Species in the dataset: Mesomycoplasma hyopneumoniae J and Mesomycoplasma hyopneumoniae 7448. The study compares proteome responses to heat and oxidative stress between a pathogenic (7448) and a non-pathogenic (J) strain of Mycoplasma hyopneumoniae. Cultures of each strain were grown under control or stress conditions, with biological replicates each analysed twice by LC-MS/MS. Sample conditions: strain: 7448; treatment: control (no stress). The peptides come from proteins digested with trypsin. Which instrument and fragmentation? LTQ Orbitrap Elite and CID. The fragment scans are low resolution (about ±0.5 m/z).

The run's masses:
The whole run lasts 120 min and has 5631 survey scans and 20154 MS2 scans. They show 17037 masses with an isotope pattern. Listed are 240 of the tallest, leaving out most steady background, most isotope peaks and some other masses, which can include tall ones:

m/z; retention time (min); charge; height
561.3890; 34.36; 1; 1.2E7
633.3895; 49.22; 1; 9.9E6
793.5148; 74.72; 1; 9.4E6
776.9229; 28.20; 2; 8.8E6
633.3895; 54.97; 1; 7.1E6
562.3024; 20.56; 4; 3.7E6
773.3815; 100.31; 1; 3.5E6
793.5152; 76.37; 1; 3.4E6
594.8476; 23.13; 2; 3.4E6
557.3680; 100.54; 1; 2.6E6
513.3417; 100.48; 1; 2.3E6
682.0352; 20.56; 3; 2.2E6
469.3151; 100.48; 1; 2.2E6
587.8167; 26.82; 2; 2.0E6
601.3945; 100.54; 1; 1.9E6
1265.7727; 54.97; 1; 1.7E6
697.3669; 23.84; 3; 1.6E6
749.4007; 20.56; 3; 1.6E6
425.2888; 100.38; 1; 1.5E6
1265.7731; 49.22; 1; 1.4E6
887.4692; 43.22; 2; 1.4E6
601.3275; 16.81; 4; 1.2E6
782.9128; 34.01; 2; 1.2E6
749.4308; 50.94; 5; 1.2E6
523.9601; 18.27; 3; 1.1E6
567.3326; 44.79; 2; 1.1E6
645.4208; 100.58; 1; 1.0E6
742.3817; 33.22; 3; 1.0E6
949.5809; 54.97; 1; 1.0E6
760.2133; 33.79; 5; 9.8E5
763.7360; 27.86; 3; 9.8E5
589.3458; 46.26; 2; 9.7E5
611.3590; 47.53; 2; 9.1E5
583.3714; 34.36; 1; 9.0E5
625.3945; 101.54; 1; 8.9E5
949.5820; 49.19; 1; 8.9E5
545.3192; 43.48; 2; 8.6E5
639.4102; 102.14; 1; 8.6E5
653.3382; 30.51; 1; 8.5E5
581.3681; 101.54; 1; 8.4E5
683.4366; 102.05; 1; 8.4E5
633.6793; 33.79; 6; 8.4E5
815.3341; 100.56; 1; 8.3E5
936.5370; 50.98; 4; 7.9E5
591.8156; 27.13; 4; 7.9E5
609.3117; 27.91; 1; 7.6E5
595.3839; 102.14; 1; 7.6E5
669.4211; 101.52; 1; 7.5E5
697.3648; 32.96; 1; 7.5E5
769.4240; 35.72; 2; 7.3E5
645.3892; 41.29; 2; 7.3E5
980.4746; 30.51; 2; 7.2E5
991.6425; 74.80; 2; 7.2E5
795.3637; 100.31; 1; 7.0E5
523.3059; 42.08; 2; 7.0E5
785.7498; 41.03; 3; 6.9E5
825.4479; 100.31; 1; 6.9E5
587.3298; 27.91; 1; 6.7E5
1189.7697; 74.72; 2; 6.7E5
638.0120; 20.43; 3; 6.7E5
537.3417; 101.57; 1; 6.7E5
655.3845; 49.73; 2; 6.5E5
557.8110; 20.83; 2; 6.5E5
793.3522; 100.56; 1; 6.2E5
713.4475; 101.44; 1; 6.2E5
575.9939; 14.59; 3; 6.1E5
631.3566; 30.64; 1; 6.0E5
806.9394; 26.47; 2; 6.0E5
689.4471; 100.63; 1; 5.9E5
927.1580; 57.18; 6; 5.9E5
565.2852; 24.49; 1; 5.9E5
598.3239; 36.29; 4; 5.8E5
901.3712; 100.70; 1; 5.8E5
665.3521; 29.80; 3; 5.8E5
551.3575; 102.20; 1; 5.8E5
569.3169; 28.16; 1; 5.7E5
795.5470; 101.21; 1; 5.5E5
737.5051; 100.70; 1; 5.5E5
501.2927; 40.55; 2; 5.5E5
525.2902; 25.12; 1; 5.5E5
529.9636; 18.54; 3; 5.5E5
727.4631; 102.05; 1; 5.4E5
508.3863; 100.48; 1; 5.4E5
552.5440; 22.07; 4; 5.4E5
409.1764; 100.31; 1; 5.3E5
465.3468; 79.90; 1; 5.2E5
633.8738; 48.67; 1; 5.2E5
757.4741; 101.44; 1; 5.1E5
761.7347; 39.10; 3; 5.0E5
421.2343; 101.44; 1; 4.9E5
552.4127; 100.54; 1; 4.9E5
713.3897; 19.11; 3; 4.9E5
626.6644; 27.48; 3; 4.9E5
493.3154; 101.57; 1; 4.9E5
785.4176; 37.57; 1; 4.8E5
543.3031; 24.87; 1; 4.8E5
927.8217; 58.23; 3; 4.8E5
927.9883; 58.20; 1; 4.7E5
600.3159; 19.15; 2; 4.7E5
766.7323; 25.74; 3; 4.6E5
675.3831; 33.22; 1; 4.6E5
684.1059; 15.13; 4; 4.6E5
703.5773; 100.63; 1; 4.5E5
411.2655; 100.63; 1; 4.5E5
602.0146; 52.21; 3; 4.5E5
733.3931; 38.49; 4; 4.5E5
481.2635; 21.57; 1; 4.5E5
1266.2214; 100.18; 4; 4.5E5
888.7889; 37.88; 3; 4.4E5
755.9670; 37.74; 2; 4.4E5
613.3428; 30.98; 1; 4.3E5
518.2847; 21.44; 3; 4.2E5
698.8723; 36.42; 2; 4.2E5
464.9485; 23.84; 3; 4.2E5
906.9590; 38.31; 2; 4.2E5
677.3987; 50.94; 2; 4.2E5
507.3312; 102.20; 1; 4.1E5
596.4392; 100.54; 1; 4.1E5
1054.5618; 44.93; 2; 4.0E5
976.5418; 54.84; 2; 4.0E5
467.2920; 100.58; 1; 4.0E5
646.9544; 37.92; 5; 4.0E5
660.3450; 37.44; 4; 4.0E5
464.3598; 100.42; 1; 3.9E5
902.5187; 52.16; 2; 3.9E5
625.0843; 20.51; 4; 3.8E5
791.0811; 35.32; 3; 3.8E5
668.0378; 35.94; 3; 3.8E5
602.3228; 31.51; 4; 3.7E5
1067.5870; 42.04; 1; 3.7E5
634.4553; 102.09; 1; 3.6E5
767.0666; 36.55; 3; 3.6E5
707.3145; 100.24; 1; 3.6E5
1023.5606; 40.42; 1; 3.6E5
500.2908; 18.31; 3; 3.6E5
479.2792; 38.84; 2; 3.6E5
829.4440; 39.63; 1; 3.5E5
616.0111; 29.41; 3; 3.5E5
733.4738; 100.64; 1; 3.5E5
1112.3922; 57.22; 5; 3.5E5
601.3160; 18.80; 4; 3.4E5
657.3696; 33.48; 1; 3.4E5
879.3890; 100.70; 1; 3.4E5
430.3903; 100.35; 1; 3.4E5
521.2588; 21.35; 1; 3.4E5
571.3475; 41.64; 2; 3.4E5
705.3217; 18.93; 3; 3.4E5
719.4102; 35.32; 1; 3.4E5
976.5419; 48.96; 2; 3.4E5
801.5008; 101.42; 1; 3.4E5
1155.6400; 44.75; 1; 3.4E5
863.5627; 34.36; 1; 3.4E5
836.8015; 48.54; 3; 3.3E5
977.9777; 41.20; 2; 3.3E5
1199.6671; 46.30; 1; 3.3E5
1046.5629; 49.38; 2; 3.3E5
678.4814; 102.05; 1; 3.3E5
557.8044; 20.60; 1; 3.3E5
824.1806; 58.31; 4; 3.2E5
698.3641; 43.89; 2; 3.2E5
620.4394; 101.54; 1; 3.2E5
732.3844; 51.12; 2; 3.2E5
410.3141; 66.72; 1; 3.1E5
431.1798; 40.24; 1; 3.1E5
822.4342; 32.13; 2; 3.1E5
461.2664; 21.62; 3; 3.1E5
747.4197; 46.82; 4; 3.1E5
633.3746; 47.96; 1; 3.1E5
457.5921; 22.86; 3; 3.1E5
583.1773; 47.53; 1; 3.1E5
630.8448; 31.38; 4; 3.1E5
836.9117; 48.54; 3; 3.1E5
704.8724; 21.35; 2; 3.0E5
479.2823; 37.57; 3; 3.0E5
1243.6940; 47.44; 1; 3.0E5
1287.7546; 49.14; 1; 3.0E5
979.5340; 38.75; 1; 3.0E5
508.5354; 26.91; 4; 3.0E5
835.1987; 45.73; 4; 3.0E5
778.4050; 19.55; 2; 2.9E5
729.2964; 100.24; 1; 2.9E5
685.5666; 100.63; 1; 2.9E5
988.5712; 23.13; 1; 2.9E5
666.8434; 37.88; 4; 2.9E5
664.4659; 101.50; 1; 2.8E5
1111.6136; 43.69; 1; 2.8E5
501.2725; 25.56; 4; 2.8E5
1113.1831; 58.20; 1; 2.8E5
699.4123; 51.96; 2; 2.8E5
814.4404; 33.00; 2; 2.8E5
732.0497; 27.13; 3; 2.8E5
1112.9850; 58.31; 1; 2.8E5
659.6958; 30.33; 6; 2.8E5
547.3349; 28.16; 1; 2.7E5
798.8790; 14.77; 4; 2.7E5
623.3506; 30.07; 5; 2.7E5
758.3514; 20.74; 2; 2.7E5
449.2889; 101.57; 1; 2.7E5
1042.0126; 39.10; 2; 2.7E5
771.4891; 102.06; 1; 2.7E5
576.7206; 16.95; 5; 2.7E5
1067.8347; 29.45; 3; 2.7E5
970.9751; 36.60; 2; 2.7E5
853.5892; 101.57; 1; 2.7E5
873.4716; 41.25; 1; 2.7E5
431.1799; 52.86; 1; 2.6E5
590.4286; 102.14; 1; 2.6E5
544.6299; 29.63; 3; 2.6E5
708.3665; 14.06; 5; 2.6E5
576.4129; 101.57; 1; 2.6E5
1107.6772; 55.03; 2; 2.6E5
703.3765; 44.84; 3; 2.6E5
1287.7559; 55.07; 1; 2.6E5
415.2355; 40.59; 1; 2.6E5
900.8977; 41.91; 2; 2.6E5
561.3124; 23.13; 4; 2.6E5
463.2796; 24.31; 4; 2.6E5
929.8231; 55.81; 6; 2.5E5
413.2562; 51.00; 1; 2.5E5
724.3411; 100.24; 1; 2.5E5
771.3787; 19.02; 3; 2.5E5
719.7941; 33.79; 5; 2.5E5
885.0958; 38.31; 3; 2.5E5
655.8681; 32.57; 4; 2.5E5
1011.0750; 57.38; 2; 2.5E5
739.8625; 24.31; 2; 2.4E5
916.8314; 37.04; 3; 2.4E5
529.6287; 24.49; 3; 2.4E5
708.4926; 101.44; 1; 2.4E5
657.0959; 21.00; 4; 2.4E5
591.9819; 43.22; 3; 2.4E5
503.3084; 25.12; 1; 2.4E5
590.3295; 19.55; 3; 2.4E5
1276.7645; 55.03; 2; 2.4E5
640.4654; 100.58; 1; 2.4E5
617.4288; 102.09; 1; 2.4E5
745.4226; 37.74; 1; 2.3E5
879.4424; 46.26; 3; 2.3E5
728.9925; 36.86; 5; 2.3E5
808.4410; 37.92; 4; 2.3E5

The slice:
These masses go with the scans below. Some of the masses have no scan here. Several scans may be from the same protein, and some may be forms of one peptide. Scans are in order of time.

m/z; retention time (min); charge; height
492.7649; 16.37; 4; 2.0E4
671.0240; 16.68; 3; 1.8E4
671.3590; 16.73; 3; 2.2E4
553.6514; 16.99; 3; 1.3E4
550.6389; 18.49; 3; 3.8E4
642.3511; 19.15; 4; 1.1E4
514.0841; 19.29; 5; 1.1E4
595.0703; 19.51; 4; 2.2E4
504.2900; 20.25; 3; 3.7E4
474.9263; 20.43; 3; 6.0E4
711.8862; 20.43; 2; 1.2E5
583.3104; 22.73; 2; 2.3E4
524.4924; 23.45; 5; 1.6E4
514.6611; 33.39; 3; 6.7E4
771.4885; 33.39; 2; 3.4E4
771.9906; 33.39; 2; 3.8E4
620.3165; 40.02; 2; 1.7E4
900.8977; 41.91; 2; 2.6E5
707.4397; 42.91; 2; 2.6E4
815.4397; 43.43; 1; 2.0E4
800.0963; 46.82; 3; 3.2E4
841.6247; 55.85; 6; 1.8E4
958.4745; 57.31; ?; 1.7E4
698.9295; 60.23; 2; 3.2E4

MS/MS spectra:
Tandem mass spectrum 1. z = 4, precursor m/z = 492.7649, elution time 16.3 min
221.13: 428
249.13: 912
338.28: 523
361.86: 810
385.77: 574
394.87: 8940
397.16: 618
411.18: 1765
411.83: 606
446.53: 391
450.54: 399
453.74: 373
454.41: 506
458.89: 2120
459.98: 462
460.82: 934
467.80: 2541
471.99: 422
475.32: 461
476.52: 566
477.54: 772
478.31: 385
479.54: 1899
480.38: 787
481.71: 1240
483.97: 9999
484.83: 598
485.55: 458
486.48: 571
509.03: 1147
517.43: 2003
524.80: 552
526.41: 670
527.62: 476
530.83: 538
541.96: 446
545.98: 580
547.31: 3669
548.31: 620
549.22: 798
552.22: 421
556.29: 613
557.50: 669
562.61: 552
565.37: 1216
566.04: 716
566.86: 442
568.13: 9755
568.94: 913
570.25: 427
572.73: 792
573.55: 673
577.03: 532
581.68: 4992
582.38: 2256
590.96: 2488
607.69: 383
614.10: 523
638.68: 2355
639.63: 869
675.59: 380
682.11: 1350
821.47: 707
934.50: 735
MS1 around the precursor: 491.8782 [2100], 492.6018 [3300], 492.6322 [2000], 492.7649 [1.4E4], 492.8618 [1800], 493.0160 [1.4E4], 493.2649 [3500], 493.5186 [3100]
Matched peaks: 249.13 -> b2-H2O, 394.87 -> y8^2, 509.03 -> y10^2, 517.43 -> b9-H2O^2, 526.41 -> b9^2, 547.31 -> y6, 548.31 -> y6 13C, 565.37 -> y11^2, 568.13 -> y16^3, 581.68 -> b10-H2O^2, 590.96 -> b10^2, 638.68 -> b11-H2O^2 or b11-NH3^2, 934.50 -> b8-H2O
Assignment: EHGMREVIVELKGTGQGK
Est. probability: 99%
Protein: Small ribosomal subunit protein uS11 (rpsK, Q4A8J6)

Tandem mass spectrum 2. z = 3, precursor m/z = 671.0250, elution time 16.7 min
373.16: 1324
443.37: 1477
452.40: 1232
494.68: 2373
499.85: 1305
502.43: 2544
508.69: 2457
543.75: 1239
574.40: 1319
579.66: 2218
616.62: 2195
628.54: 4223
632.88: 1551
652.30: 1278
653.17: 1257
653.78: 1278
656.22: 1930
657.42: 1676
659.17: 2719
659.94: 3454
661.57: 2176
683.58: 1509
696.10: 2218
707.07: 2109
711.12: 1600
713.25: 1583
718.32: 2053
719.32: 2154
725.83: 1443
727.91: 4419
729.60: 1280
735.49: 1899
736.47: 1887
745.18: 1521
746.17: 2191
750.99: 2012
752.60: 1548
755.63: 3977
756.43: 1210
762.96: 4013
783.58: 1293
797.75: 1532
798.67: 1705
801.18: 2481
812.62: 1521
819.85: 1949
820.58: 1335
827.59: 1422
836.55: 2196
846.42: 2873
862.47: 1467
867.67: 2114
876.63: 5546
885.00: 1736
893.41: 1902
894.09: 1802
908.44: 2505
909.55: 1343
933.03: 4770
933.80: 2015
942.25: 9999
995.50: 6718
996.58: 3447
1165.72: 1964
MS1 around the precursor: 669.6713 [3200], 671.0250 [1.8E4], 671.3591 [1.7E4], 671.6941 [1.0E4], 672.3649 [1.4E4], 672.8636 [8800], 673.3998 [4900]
Matched peaks: 373.16 -> y3 or y6^2, 443.37 -> b9-H2O^2, 452.40 -> b9^2, 502.43 -> y4, 508.69 -> b10^2, 574.40 -> b5 or y10-H2O^2, 628.54 -> y17^3, 718.32 -> b7, 719.32 -> y13^2, 755.63 -> b14^2, 801.18 -> y14^2, 819.85 -> b15^2, 836.55 -> y15^2, 846.42 -> b8, 876.63 -> b16^2, 893.41 -> y16^2, 908.44 -> y7, 909.55 -> y7 13C, 933.03 -> b17^2, 942.25 -> y17^2, 995.50 -> y8, 996.58 -> y8 13C
Assignment: KPNAYSGKGISYQDEILK
Est. probability: 99%
Protein: 50S ribosomal protein L6 (rplF, Q4AAF5)

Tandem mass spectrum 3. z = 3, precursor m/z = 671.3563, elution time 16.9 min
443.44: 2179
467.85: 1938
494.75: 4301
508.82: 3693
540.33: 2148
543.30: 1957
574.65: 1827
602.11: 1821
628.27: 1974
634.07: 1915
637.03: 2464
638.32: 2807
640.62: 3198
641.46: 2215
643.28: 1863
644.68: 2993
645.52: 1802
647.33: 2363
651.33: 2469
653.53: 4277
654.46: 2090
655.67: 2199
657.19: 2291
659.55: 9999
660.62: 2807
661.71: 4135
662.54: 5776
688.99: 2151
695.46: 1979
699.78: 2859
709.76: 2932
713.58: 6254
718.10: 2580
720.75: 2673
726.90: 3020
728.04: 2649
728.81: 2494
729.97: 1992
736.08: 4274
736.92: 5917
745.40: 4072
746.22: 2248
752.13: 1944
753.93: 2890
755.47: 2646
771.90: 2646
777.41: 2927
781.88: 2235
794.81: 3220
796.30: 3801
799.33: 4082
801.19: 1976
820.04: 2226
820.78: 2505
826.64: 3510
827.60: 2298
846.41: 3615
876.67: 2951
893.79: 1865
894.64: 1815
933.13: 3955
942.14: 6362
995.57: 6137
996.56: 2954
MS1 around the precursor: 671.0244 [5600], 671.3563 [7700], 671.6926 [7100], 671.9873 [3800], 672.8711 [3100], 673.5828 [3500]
Matched peaks: 508.82 -> b10^2, 634.07 -> b12^2, 647.33 -> y11^2, 745.40 -> y6, 746.22 -> y6 13C, 755.47 -> b14^2, 801.19 -> y14^2, 820.04 -> b15^2, 846.41 -> b8, 876.67 -> b16^2, 893.79 -> y16^2, 933.13 -> b17^2, 942.14 -> y17^2, 995.57 -> y8, 996.56 -> y8 13C
Assignment: KPNAYSGKGISYQDEILK via the M+1 peak
Est. probability: 99%
Protein: 50S ribosomal protein L6 (rplF, Q4AAF5)

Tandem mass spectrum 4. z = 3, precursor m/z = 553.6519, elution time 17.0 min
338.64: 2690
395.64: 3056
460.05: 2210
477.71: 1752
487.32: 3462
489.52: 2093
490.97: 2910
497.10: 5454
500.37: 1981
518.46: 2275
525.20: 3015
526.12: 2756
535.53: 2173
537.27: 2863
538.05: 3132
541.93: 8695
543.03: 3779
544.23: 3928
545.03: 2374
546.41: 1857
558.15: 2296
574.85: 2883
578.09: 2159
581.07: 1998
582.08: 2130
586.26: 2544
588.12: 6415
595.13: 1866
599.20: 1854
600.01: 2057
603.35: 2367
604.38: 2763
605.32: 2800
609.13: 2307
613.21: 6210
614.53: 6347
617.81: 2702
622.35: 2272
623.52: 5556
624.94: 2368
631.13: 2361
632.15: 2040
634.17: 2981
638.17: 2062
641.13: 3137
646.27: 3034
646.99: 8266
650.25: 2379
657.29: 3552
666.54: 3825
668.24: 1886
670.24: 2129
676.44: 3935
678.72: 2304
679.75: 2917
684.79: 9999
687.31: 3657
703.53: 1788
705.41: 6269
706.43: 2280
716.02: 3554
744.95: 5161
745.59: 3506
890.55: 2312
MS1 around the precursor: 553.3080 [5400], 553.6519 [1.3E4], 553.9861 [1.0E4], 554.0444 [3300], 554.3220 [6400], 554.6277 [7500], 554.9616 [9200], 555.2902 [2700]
Matched peaks: 477.71 -> b9^2, 487.32 -> y4, 497.10 -> y13^3, 558.15 -> y5, 622.35 -> b12^2, 623.52 -> y11^2, 687.31 -> y12^2 or y6-H2O, 705.41 -> y6, 706.43 -> y6 13C, 744.95 -> y13^2, 890.55 -> y8
Assignment: GIDKQKVGQFAAQIR
Est. probability: 99%
Protein: 50S ribosomal protein L6 (rplF, Q4AAF5)

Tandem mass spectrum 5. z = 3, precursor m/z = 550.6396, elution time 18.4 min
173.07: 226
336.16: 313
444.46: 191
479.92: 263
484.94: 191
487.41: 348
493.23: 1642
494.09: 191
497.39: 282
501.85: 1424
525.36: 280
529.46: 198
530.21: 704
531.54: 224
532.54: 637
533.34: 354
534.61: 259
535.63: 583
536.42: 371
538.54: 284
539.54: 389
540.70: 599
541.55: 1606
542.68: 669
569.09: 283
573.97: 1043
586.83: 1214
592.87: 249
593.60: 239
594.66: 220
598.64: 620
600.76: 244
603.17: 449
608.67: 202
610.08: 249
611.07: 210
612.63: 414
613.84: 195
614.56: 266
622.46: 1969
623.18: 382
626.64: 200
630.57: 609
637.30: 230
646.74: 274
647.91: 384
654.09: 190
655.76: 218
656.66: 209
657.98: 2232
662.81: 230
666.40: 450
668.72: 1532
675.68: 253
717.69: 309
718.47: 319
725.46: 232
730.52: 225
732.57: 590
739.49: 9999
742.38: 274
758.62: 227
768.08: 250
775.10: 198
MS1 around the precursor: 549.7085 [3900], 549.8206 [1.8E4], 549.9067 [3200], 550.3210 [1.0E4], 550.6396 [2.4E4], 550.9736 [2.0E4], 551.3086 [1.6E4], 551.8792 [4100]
Matched peaks: 173.07 -> b2, 336.16 -> b3, 493.23 -> y15^3, 586.83 -> y12^2, 622.46 -> y13^2, 657.98 -> y14^2, 739.49 -> y15^2
Assignment: TAYAATLATAAAAQKAR
Est. probability: 99%
Protein: Small ribosomal subunit protein uS11 (rpsK, Q4A8J6)

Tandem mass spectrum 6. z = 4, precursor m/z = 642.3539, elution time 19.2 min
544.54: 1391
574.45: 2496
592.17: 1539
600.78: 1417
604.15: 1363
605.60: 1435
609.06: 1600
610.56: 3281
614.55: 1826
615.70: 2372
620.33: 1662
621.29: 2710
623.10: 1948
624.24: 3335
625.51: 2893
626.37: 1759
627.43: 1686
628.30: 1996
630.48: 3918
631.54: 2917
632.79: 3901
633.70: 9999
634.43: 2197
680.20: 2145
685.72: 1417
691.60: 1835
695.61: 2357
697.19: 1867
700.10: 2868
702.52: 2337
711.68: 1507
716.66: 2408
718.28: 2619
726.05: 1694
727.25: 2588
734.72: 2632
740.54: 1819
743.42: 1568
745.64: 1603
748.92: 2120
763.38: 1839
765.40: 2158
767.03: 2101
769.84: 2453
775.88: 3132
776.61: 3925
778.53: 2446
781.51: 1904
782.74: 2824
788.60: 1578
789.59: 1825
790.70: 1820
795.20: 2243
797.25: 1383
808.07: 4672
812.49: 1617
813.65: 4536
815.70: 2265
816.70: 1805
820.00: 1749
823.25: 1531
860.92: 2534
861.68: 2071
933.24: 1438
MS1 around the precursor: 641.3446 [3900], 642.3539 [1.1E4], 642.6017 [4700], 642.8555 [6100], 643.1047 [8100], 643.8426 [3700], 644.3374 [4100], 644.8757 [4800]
Relative to scan 2, the neutral mass is about 555.33 Da heavier. Shared peaks include that scan's b7, b15^2 and b17^2. Moved by the same mass, divided by the ion's charge: scan 2's y17^3 to 813.65 (y22^3 here).
Matched peaks: 574.45 -> y5 or b5, 633.70 -> b12^2, 702.52 -> y6, 718.28 -> b7, 775.88 -> y13^2, 813.65 -> y22^3, 815.70 -> y7, 820.00 -> b15^2, 933.24 -> b17^2
Assignment: KPNAYSGKGISYQDEILKLKEGK
Est. probability: 85%
Alternative assignments: something else, probability 15%
Protein: 50S ribosomal protein L6 (rplF, Q4AAF5)

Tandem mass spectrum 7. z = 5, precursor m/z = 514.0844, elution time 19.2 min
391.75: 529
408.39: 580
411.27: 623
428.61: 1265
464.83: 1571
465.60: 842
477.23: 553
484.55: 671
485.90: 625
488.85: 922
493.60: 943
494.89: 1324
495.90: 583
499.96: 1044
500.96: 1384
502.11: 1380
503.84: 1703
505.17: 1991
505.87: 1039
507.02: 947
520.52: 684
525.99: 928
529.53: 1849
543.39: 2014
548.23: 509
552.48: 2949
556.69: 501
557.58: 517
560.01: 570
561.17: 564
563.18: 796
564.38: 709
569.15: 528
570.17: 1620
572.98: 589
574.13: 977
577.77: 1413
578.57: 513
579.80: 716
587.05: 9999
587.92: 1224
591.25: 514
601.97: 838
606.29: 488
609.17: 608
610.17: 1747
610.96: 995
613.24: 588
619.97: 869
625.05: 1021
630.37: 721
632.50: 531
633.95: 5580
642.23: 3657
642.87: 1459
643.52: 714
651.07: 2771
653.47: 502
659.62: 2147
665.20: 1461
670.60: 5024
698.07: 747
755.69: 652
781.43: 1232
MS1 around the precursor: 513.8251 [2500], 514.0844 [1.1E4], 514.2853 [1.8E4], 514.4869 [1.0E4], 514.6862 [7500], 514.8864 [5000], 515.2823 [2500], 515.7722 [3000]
Matched peaks: 411.27 -> b4, 552.48 -> b11^2, 587.05 -> y10^2, 633.95 -> b12^2, 651.07 -> y11^2
Assignment: KPNAYSGKGISYQDEILKLKEGK
Est. probability: 65%
Alternative assignments: something else, probability 35%
Protein: 50S ribosomal protein L6 (rplF, Q4AAF5), if the peptide is right

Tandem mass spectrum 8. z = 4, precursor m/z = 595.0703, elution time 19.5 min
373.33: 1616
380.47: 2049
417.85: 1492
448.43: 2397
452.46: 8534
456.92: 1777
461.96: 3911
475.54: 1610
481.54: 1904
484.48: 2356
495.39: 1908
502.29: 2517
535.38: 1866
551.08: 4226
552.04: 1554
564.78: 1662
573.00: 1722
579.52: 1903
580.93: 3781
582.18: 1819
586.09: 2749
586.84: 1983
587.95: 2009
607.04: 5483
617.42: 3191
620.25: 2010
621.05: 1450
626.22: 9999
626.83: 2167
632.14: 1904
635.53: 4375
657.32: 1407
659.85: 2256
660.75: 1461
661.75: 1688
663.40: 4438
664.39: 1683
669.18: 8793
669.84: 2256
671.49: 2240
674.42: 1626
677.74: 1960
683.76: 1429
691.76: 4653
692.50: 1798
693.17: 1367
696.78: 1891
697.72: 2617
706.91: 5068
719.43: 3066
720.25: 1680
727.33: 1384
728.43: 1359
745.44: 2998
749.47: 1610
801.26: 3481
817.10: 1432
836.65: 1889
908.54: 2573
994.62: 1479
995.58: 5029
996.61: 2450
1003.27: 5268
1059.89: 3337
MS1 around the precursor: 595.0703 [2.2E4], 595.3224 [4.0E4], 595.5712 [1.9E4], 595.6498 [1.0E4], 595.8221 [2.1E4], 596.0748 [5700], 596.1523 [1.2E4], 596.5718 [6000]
Relative to scan 2, the neutral mass is about 366.20 Da heavier. The peaks in common include that scan's y4, y7, y8, y13^2, y14^2 and y15^2. Moved by the same mass, divided by the ion's charge: that scan's b9^2 to 635.53 (b12^2 here), b10^2 to 691.76 (b13^2 here), b15^2 to 1003.27 (b18^2 here), b16^2 to 1059.89 (b19^2 here).
Matched peaks: 373.33 -> y3, 495.39 -> b4, 502.29 -> y4, 607.04 -> b11^2, 617.42 -> y5, 635.53 -> b12^2, 669.18 -> b18^3, 691.76 -> b13^2, 706.91 -> b19^3, 719.43 -> y13^2, 745.44 -> y6, 749.47 -> a7, 801.26 -> y14^2, 817.10 -> b15^2, 836.65 -> y15^2, 908.54 -> y7, 995.58 -> y8, 996.61 -> y8 13C, 1003.27 -> b18^2, 1059.89 -> b19^2
Assignment: [Gln->pyro-Glu]-QVRKPNAYSGKGISYQDEILK
Est. probability: 99%
Protein: 50S ribosomal protein L6 (rplF, Q4AAF5)

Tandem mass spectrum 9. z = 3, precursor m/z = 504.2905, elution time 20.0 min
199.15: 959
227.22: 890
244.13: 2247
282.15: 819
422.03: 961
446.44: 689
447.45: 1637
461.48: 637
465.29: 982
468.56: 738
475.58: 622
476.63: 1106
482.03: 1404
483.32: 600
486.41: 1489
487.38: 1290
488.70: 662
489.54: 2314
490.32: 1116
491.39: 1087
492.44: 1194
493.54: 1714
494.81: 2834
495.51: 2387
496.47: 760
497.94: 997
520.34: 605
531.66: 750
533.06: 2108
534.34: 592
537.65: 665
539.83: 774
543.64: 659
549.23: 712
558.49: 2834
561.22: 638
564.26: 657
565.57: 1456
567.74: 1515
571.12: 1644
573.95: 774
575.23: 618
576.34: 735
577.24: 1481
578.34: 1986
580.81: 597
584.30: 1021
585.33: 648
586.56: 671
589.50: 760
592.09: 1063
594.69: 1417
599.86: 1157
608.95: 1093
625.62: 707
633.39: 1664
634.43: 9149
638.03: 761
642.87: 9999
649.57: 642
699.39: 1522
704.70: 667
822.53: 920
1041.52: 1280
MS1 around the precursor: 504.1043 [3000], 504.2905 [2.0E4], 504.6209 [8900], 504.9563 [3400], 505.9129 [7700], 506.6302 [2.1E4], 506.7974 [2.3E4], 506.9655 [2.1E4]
Matched peaks: 199.15 -> a2, 227.22 -> b2, 244.13 -> y2, 577.24 -> b10^2, 578.34 -> y10^2, 634.43 -> b11^2, 642.87 -> y11^2, 699.39 -> y12^2
Assignment: IIELNQLAEKDPK
Est. probability: 99%
Protein: Glycine cleavage system H protein (MHP7448_0312, Q4A854)

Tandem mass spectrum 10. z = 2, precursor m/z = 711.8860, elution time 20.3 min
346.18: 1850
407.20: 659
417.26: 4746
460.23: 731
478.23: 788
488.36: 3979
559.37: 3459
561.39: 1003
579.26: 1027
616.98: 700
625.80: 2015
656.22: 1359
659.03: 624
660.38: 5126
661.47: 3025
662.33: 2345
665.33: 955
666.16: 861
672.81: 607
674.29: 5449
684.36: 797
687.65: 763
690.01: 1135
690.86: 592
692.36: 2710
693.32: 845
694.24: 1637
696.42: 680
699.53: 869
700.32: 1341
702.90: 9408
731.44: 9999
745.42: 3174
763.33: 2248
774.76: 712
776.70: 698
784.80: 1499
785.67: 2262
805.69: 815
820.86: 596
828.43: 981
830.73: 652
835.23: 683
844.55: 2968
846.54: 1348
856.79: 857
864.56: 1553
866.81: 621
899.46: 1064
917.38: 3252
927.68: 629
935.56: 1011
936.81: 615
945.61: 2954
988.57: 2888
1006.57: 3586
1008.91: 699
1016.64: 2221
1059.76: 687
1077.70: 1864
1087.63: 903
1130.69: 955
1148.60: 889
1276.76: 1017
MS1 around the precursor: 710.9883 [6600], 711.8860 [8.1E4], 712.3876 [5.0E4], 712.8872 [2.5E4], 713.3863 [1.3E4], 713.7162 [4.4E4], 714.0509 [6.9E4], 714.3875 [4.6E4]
Matched peaks: 346.18 -> y3, 407.20 -> b4, 417.26 -> y4, 460.23 -> b5-H2O, 478.23 -> b5, 488.36 -> y5, 559.37 -> y6, 561.39 -> b6-H2O, 579.26 -> b6, 616.98 -> y13-H2O^2, 625.80 -> y13^2, 660.38 -> y7, 692.36 -> b7, 693.32 -> b7 13C, 702.90 -> prec-H2O^2, 731.44 -> y8, 745.42 -> b8-H2O, 763.33 -> b8, 844.55 -> y9, 846.54 -> b9-H2O, 864.56 -> b9, 927.68 -> y10-H2O, 935.56 -> b10, 945.61 -> y10, 988.57 -> b11-H2O, 1006.57 -> b11, 1016.64 -> y11, 1077.70 -> b12, 1087.63 -> y12, 1130.69 -> b13-H2O, 1148.60 -> b13, 1276.76 -> b14
Assignment: TAYAATLATAAAAQK
Est. probability: 99%
Protein: Small ribosomal subunit protein uS11 (rpsK, Q4A8J6)

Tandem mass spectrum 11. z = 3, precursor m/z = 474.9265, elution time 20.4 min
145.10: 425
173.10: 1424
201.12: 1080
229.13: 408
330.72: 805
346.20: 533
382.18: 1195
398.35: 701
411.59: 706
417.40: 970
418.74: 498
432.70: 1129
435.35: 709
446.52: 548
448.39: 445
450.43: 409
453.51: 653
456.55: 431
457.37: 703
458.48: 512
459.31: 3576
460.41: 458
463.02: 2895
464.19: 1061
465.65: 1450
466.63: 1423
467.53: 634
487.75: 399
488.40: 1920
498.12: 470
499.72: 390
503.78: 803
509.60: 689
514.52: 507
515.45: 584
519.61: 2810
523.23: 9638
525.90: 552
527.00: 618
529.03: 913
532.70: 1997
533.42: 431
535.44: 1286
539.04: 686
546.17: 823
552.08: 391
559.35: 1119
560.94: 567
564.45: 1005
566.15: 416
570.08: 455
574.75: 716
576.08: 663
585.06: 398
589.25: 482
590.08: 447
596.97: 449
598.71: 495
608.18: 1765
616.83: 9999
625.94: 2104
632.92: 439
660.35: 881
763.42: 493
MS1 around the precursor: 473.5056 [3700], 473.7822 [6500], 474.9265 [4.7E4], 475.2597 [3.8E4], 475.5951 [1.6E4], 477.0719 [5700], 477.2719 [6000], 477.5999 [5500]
The same neutral mass as scan 10, in a different charge state and at about the same time. Shared peaks include scan 10's b8, y3, y4, y5, y6, y7 and y13^2.
Matched peaks: 145.10 -> a2, 173.10 -> b2, 330.72 -> y7^2, 346.20 -> y3, 382.18 -> b8^2, 417.40 -> y4, 432.70 -> b9^2, 459.31 -> b10-H2O^2, 488.40 -> y5, 503.78 -> b11^2, 535.44 -> y12-H2O^2, 559.35 -> y6, 616.83 -> y13-H2O^2, 625.94 -> y13^2, 660.35 -> y7, 763.42 -> b8
Assignment: TAYAATLATAAAAQK
Est. probability: 90%
Protein: Small ribosomal subunit protein uS11 (rpsK, Q4A8J6)

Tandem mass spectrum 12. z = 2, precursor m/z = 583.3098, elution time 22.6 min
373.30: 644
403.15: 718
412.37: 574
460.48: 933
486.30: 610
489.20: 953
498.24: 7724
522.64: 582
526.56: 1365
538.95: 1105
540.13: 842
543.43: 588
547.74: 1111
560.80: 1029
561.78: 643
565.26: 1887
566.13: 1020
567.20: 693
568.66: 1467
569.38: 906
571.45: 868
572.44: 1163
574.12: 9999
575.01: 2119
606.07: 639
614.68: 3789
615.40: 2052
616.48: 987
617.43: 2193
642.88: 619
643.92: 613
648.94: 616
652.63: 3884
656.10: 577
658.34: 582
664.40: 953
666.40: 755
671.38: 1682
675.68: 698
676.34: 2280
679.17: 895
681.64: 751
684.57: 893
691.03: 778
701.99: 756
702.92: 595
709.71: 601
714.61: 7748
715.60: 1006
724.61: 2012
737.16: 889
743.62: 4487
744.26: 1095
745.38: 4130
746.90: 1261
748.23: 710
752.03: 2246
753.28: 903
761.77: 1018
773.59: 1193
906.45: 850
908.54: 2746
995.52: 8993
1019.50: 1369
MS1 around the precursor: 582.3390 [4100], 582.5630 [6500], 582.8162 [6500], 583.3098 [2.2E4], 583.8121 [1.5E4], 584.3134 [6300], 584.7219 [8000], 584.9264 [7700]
Relative to scan 8, the neutral mass is about 1211.65 Da lighter. Shared peaks include that scan's y3, y5, y6, y7 and y8.
Matched peaks: 373.30 -> y3, 403.15 -> b4-H2O, 498.24 -> y8^2, 574.12 -> prec-H2O^2, 617.43 -> y5, 664.40 -> b6, 745.38 -> y6, 906.45 -> b8, 908.54 -> y7, 995.52 -> y8, 1019.50 -> b9
Assignment: GISYQDEILK
Est. probability: 99%
Protein: 50S ribosomal protein L6 (rplF, Q4AAF5)

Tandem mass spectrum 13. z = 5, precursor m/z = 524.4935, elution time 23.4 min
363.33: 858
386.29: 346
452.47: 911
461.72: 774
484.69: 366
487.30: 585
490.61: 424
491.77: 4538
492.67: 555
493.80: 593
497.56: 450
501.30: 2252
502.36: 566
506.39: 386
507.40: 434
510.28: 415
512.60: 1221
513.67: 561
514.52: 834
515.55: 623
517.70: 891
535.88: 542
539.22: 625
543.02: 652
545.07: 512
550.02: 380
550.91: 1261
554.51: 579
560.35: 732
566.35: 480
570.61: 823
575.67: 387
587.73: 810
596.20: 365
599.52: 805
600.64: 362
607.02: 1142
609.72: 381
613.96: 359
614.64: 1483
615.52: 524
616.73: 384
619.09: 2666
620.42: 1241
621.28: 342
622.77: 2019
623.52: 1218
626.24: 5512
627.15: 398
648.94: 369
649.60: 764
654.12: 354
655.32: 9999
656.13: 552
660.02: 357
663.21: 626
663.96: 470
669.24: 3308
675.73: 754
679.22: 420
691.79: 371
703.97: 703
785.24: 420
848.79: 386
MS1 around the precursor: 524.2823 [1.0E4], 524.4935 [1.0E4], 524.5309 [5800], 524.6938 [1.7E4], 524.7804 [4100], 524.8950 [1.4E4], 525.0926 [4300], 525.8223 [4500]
Matched peaks: 501.30 -> y4, 502.36 -> y4 13C, 512.60 -> y13^3, 514.52 -> b9^2, 587.73 -> b16^3, 607.02 -> b11^2, 614.64 -> y5 or y16^3, 619.09 -> y10^2, 626.24 -> b17^3 or b12-H2O^2, 669.24 -> b18^3
Assignment: [Gln->pyro-Glu]-QVRKPNAYSGKGISYQDEILKLK
Est. probability: 99%
Protein: 50S ribosomal protein L6 (rplF, Q4AAF5)

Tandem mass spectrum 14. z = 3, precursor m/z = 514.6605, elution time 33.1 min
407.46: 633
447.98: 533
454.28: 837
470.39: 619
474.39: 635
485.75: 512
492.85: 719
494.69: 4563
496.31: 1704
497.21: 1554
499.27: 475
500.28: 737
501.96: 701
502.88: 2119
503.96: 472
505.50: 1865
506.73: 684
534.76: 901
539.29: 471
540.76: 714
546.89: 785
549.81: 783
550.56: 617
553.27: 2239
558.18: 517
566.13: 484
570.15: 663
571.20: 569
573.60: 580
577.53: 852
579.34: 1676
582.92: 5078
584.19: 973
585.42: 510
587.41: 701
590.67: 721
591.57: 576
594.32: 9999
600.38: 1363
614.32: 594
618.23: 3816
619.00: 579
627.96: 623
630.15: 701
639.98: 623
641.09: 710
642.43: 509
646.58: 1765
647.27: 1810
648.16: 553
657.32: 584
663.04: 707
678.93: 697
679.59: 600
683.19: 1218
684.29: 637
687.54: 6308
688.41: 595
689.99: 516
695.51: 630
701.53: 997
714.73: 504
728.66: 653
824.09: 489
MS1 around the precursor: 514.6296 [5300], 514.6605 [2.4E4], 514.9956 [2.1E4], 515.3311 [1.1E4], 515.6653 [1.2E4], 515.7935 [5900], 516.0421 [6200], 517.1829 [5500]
Matched peaks: none
Assignment: no reliable match

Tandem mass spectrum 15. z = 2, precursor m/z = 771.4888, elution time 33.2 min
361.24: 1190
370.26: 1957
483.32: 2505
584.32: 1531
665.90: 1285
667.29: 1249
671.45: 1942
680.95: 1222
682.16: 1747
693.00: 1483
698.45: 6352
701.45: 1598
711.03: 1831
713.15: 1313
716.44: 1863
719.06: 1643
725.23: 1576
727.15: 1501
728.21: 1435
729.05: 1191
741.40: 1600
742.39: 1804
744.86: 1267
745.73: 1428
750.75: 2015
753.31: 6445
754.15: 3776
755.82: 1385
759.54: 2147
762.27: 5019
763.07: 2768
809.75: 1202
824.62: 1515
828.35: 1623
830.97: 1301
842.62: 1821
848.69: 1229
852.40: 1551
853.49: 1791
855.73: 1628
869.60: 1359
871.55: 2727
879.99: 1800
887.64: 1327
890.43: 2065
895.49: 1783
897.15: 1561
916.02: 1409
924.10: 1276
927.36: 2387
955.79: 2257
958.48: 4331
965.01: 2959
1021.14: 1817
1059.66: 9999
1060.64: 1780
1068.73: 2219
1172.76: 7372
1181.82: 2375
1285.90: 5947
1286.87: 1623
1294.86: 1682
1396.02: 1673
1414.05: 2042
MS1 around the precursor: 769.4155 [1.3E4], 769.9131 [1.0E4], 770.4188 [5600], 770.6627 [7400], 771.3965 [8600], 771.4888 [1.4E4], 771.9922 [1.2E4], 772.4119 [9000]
Matched peaks: 361.24 -> y3, 370.26 -> b3, 483.32 -> b4, 584.32 -> b5, 671.45 -> b6, 698.45 -> b13^2 or y13-H2O^2, 701.45 -> y6, 762.27 -> prec-H2O^2, 871.55 -> y8, 958.48 -> y9, 1059.66 -> y10, 1060.64 -> y10 13C, 1068.73 -> b10, 1172.76 -> y11, 1181.82 -> b11, 1285.90 -> y12, 1286.87 -> y12 13C, 1294.86 -> b12, 1414.05 -> y13
Assignment: KQIITSGLNILLTK
Est. probability: 99%
Protein: Small ribosomal subunit protein uS11 (rpsK, Q4A8J6)

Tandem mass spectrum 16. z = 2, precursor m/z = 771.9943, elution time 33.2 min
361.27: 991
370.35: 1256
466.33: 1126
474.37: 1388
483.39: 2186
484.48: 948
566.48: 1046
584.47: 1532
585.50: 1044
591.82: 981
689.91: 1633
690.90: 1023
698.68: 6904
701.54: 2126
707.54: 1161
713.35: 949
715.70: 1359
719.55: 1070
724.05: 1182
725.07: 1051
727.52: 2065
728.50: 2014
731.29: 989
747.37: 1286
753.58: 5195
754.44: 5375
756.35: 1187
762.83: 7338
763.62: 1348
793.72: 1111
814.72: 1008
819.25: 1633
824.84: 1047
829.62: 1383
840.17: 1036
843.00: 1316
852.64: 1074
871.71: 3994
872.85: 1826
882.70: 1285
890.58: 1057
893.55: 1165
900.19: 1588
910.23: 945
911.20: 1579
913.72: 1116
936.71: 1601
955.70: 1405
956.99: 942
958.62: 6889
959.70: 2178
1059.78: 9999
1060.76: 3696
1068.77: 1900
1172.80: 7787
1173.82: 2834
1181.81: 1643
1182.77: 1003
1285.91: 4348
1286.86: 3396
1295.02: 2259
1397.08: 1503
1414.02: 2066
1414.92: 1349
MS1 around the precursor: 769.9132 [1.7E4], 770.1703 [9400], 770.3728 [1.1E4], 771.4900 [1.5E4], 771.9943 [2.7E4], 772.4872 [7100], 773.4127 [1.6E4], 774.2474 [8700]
Matched peaks: 361.27 -> y3, 370.35 -> b3, 466.33 -> b4-NH3, 474.37 -> y4, 483.39 -> b4, 484.48 -> b4 13C, 566.48 -> b5-H2O, 584.47 -> b5, 698.68 -> b13^2 or y13-H2O^2, 701.54 -> y6, 707.54 -> y13^2, 762.83 -> prec-H2O^2, 814.72 -> y7, 871.71 -> y8, 872.85 -> y8 13C, 955.70 -> b9, 958.62 -> y9, 959.70 -> y9 13C, 1059.78 -> y10, 1060.76 -> y10 13C, 1068.77 -> b10, 1172.80 -> y11, 1173.82 -> y11 13C, 1181.81 -> b11, 1182.77 -> b11 13C, 1285.91 -> y12, 1286.86 -> y12 13C, 1295.02 -> b12, 1414.02 -> y13, 1414.92 -> y13 13C
Assignment: KQIITSGLNILLTK via the M+1 peak
Est. probability: 99%
Protein: Small ribosomal subunit protein uS11 (rpsK, Q4A8J6)

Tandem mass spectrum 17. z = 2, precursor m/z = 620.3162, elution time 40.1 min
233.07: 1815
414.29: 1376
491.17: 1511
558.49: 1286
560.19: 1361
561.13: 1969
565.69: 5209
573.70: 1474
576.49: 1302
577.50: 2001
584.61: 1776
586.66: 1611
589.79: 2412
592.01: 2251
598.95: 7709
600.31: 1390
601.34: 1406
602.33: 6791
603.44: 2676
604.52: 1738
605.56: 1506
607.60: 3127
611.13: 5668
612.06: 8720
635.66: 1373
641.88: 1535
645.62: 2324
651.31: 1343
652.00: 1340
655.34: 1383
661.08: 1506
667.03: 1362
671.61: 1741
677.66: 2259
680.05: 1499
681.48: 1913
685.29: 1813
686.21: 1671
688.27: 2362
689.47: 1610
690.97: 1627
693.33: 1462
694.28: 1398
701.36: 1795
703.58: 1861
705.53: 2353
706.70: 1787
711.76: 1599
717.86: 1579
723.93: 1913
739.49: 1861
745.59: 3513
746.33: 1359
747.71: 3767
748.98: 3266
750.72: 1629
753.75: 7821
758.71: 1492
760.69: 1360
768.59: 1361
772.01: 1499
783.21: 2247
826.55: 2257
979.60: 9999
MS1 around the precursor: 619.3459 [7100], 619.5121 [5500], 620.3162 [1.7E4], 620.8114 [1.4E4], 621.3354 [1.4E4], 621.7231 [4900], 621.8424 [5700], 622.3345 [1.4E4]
Matched peaks: 491.17 -> b4, 611.13 -> prec-H2O^2, 701.36 -> b6-H2O, 979.60 -> y8
Assignment: FIDDIDFLNK
Est. probability: 75%
Alternative assignments: something else, probability 25%
Protein: Phosphoglycerate kinase (pgk, Q7WZ28), if the peptide is right

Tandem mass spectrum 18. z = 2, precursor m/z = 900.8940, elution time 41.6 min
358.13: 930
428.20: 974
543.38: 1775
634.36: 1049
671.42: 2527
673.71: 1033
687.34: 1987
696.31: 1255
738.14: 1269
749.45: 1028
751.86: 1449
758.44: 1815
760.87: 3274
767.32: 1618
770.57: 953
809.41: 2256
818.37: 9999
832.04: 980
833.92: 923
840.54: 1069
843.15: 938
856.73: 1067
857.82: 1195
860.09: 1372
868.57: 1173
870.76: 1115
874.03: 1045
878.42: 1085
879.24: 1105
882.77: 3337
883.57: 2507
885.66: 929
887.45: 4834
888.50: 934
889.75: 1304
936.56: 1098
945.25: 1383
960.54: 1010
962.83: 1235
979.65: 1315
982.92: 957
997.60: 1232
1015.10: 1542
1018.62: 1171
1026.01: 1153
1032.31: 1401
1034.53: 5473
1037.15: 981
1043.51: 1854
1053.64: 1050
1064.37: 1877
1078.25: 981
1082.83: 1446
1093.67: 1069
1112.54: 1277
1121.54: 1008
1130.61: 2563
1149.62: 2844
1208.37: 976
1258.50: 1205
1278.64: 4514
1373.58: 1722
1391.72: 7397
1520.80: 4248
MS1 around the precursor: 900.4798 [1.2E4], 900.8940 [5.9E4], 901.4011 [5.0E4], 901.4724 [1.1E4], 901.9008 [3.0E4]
Matched peaks: 428.20 -> b4, 543.38 -> b5, 634.36 -> y5-H2O, 671.42 -> b6, 758.44 -> b7, 760.87 -> b13^2, 767.32 -> y6, 818.37 -> b14^2, 887.45 -> b8, 888.50 -> b8 13C, 1034.53 -> b9, 1043.51 -> y8, 1112.54 -> y9-H2O, 1130.61 -> y9, 1149.62 -> b10, 1258.50 -> y10, 1278.64 -> b11, 1373.58 -> y11, 1391.72 -> b12, 1520.80 -> b13
Assignment: AKDIDQSEFDELEDF
Est. probability: 99%
Protein: Glycine cleavage system H protein (MHP7448_0312, Q4A854)

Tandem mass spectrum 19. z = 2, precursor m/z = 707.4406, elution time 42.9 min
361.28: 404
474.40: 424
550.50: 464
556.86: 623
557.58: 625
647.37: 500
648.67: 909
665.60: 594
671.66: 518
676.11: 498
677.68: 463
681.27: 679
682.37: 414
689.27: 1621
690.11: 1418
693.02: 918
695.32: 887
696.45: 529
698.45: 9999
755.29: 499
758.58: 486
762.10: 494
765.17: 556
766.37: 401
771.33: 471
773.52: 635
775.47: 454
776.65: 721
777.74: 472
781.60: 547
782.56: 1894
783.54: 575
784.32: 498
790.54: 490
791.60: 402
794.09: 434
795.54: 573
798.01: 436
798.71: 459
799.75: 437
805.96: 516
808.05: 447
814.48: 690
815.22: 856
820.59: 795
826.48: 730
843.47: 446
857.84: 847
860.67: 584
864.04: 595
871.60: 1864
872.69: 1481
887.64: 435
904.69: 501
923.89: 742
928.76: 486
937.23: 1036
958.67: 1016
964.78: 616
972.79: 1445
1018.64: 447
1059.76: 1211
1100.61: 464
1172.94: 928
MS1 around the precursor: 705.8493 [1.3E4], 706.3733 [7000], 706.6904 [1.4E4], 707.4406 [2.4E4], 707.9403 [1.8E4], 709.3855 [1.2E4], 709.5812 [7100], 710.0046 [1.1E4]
Compared with scan 15, this peptide measures about 128.10 Da lighter. Recurring here: scan 15's y3, y8, y9, y10 and y11.
Matched peaks: 361.28 -> y3, 474.40 -> y4, 695.32 -> b7-H2O, 698.45 -> prec-H2O^2, 814.48 -> y7, 871.60 -> y8, 958.67 -> y9, 1059.76 -> y10, 1172.94 -> y11
Assignment: QIITSGLNILLTK
Est. probability: 99%
Protein: Small ribosomal subunit protein uS11 (rpsK, Q4A8J6)

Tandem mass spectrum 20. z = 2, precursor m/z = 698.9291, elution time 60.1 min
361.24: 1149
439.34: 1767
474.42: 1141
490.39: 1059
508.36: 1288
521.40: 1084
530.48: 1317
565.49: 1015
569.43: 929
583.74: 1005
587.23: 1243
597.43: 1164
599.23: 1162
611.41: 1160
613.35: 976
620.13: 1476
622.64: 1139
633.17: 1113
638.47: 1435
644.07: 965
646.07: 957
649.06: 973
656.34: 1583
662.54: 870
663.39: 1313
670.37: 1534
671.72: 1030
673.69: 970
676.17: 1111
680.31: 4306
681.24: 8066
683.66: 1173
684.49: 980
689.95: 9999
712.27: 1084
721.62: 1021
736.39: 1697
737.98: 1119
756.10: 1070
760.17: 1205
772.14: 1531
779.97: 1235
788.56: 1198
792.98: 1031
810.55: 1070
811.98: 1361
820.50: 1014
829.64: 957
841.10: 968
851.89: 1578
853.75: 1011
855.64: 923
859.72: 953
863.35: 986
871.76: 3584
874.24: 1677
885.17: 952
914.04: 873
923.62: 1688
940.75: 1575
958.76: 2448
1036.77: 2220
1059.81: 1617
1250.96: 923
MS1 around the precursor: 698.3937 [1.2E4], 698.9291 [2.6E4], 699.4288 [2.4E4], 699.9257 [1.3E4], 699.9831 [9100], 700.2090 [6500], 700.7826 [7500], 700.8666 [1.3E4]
Relative to scan 19, this peptide measures about 17.02 Da lighter. Recurring here: scan 19's y3, y4, y8, y9 and y10.
Matched peaks: 361.24 -> y3, 439.34 -> b4, 474.42 -> y4, 508.36 -> b5-H2O, 530.48 -> y10^2, 565.49 -> b6-H2O, 587.23 -> y11^2, 689.95 -> prec-H2O^2, 810.55 -> b8, 871.76 -> y8, 923.62 -> b9, 940.75 -> y9-H2O, 958.76 -> y9, 1036.77 -> b10, 1059.81 -> y10, 1250.96 -> b12
Assignment: [Gln->pyro-Glu]-QIITSGLNILLTK
Est. probability: 99%
Protein: Small ribosomal subunit protein uS11 (rpsK, Q4A8J6)

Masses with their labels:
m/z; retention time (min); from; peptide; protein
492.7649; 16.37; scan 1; EHGMREVIVELKGTGQGK; rpsK
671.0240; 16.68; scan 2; KPNAYSGKGISYQDEILK; rplF
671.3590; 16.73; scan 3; KPNAYSGKGISYQDEILK via the M+1 peak; rplF
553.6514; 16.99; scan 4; GIDKQKVGQFAAQIR; rplF
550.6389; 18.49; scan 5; TAYAATLATAAAAQKAR; rpsK
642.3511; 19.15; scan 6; KPNAYSGKGISYQDEILKLKEGK; rplF
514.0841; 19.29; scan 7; KPNAYSGKGISYQDEILKLKEGK (uncertain); rplF, if the peptide is right
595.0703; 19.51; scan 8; [Gln->pyro-Glu]-QVRKPNAYSGKGISYQDEILK; rplF
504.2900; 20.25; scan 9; IIELNQLAEKDPK; Glycine cleavage system H protein (Q4A854)
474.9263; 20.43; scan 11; TAYAATLATAAAAQK; rpsK
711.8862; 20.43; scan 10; TAYAATLATAAAAQK; rpsK
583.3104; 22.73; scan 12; GISYQDEILK; rplF
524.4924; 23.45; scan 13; [Gln->pyro-Glu]-QVRKPNAYSGKGISYQDEILKLK; rplF
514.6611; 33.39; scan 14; no label; -
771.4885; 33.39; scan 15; KQIITSGLNILLTK; rpsK
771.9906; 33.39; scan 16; KQIITSGLNILLTK via the M+1 peak; rpsK
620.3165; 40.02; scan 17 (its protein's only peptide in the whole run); FIDDIDFLNK (uncertain); pgk, if the peptide is right (rests on one peptide)
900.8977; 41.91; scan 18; AKDIDQSEFDELEDF; Glycine cleavage system H protein (Q4A854)
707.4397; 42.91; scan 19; QIITSGLNILLTK; rpsK
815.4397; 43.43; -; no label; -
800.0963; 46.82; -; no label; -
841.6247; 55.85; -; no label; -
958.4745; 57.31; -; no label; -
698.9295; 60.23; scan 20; [Gln->pyro-Glu]-QIITSGLNILLTK; rpsK

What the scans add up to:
- Scans 1, 5, 10, 11, 15, 16, 19 and 20: 5 peptides of Small ribosomal subunit protein uS11 (rpsK, Q4A8J6). These scans cover residues 59-93 and 98-111 of its 134 residues.
- Scans 2, 3, 4, 6, 8, 12 and 13: 6 peptides of 50S ribosomal protein L6 (rplF, Q4AAF5). These scans cover residues 135-175 of its 179 residues. Scan 7 may belong here too.
- Scans 9 and 18: 2 peptides of Glycine cleavage system H protein (MHP7448_0312, Q4A854). These scans cover residues 69-81 and 96-110 of its 110 residues.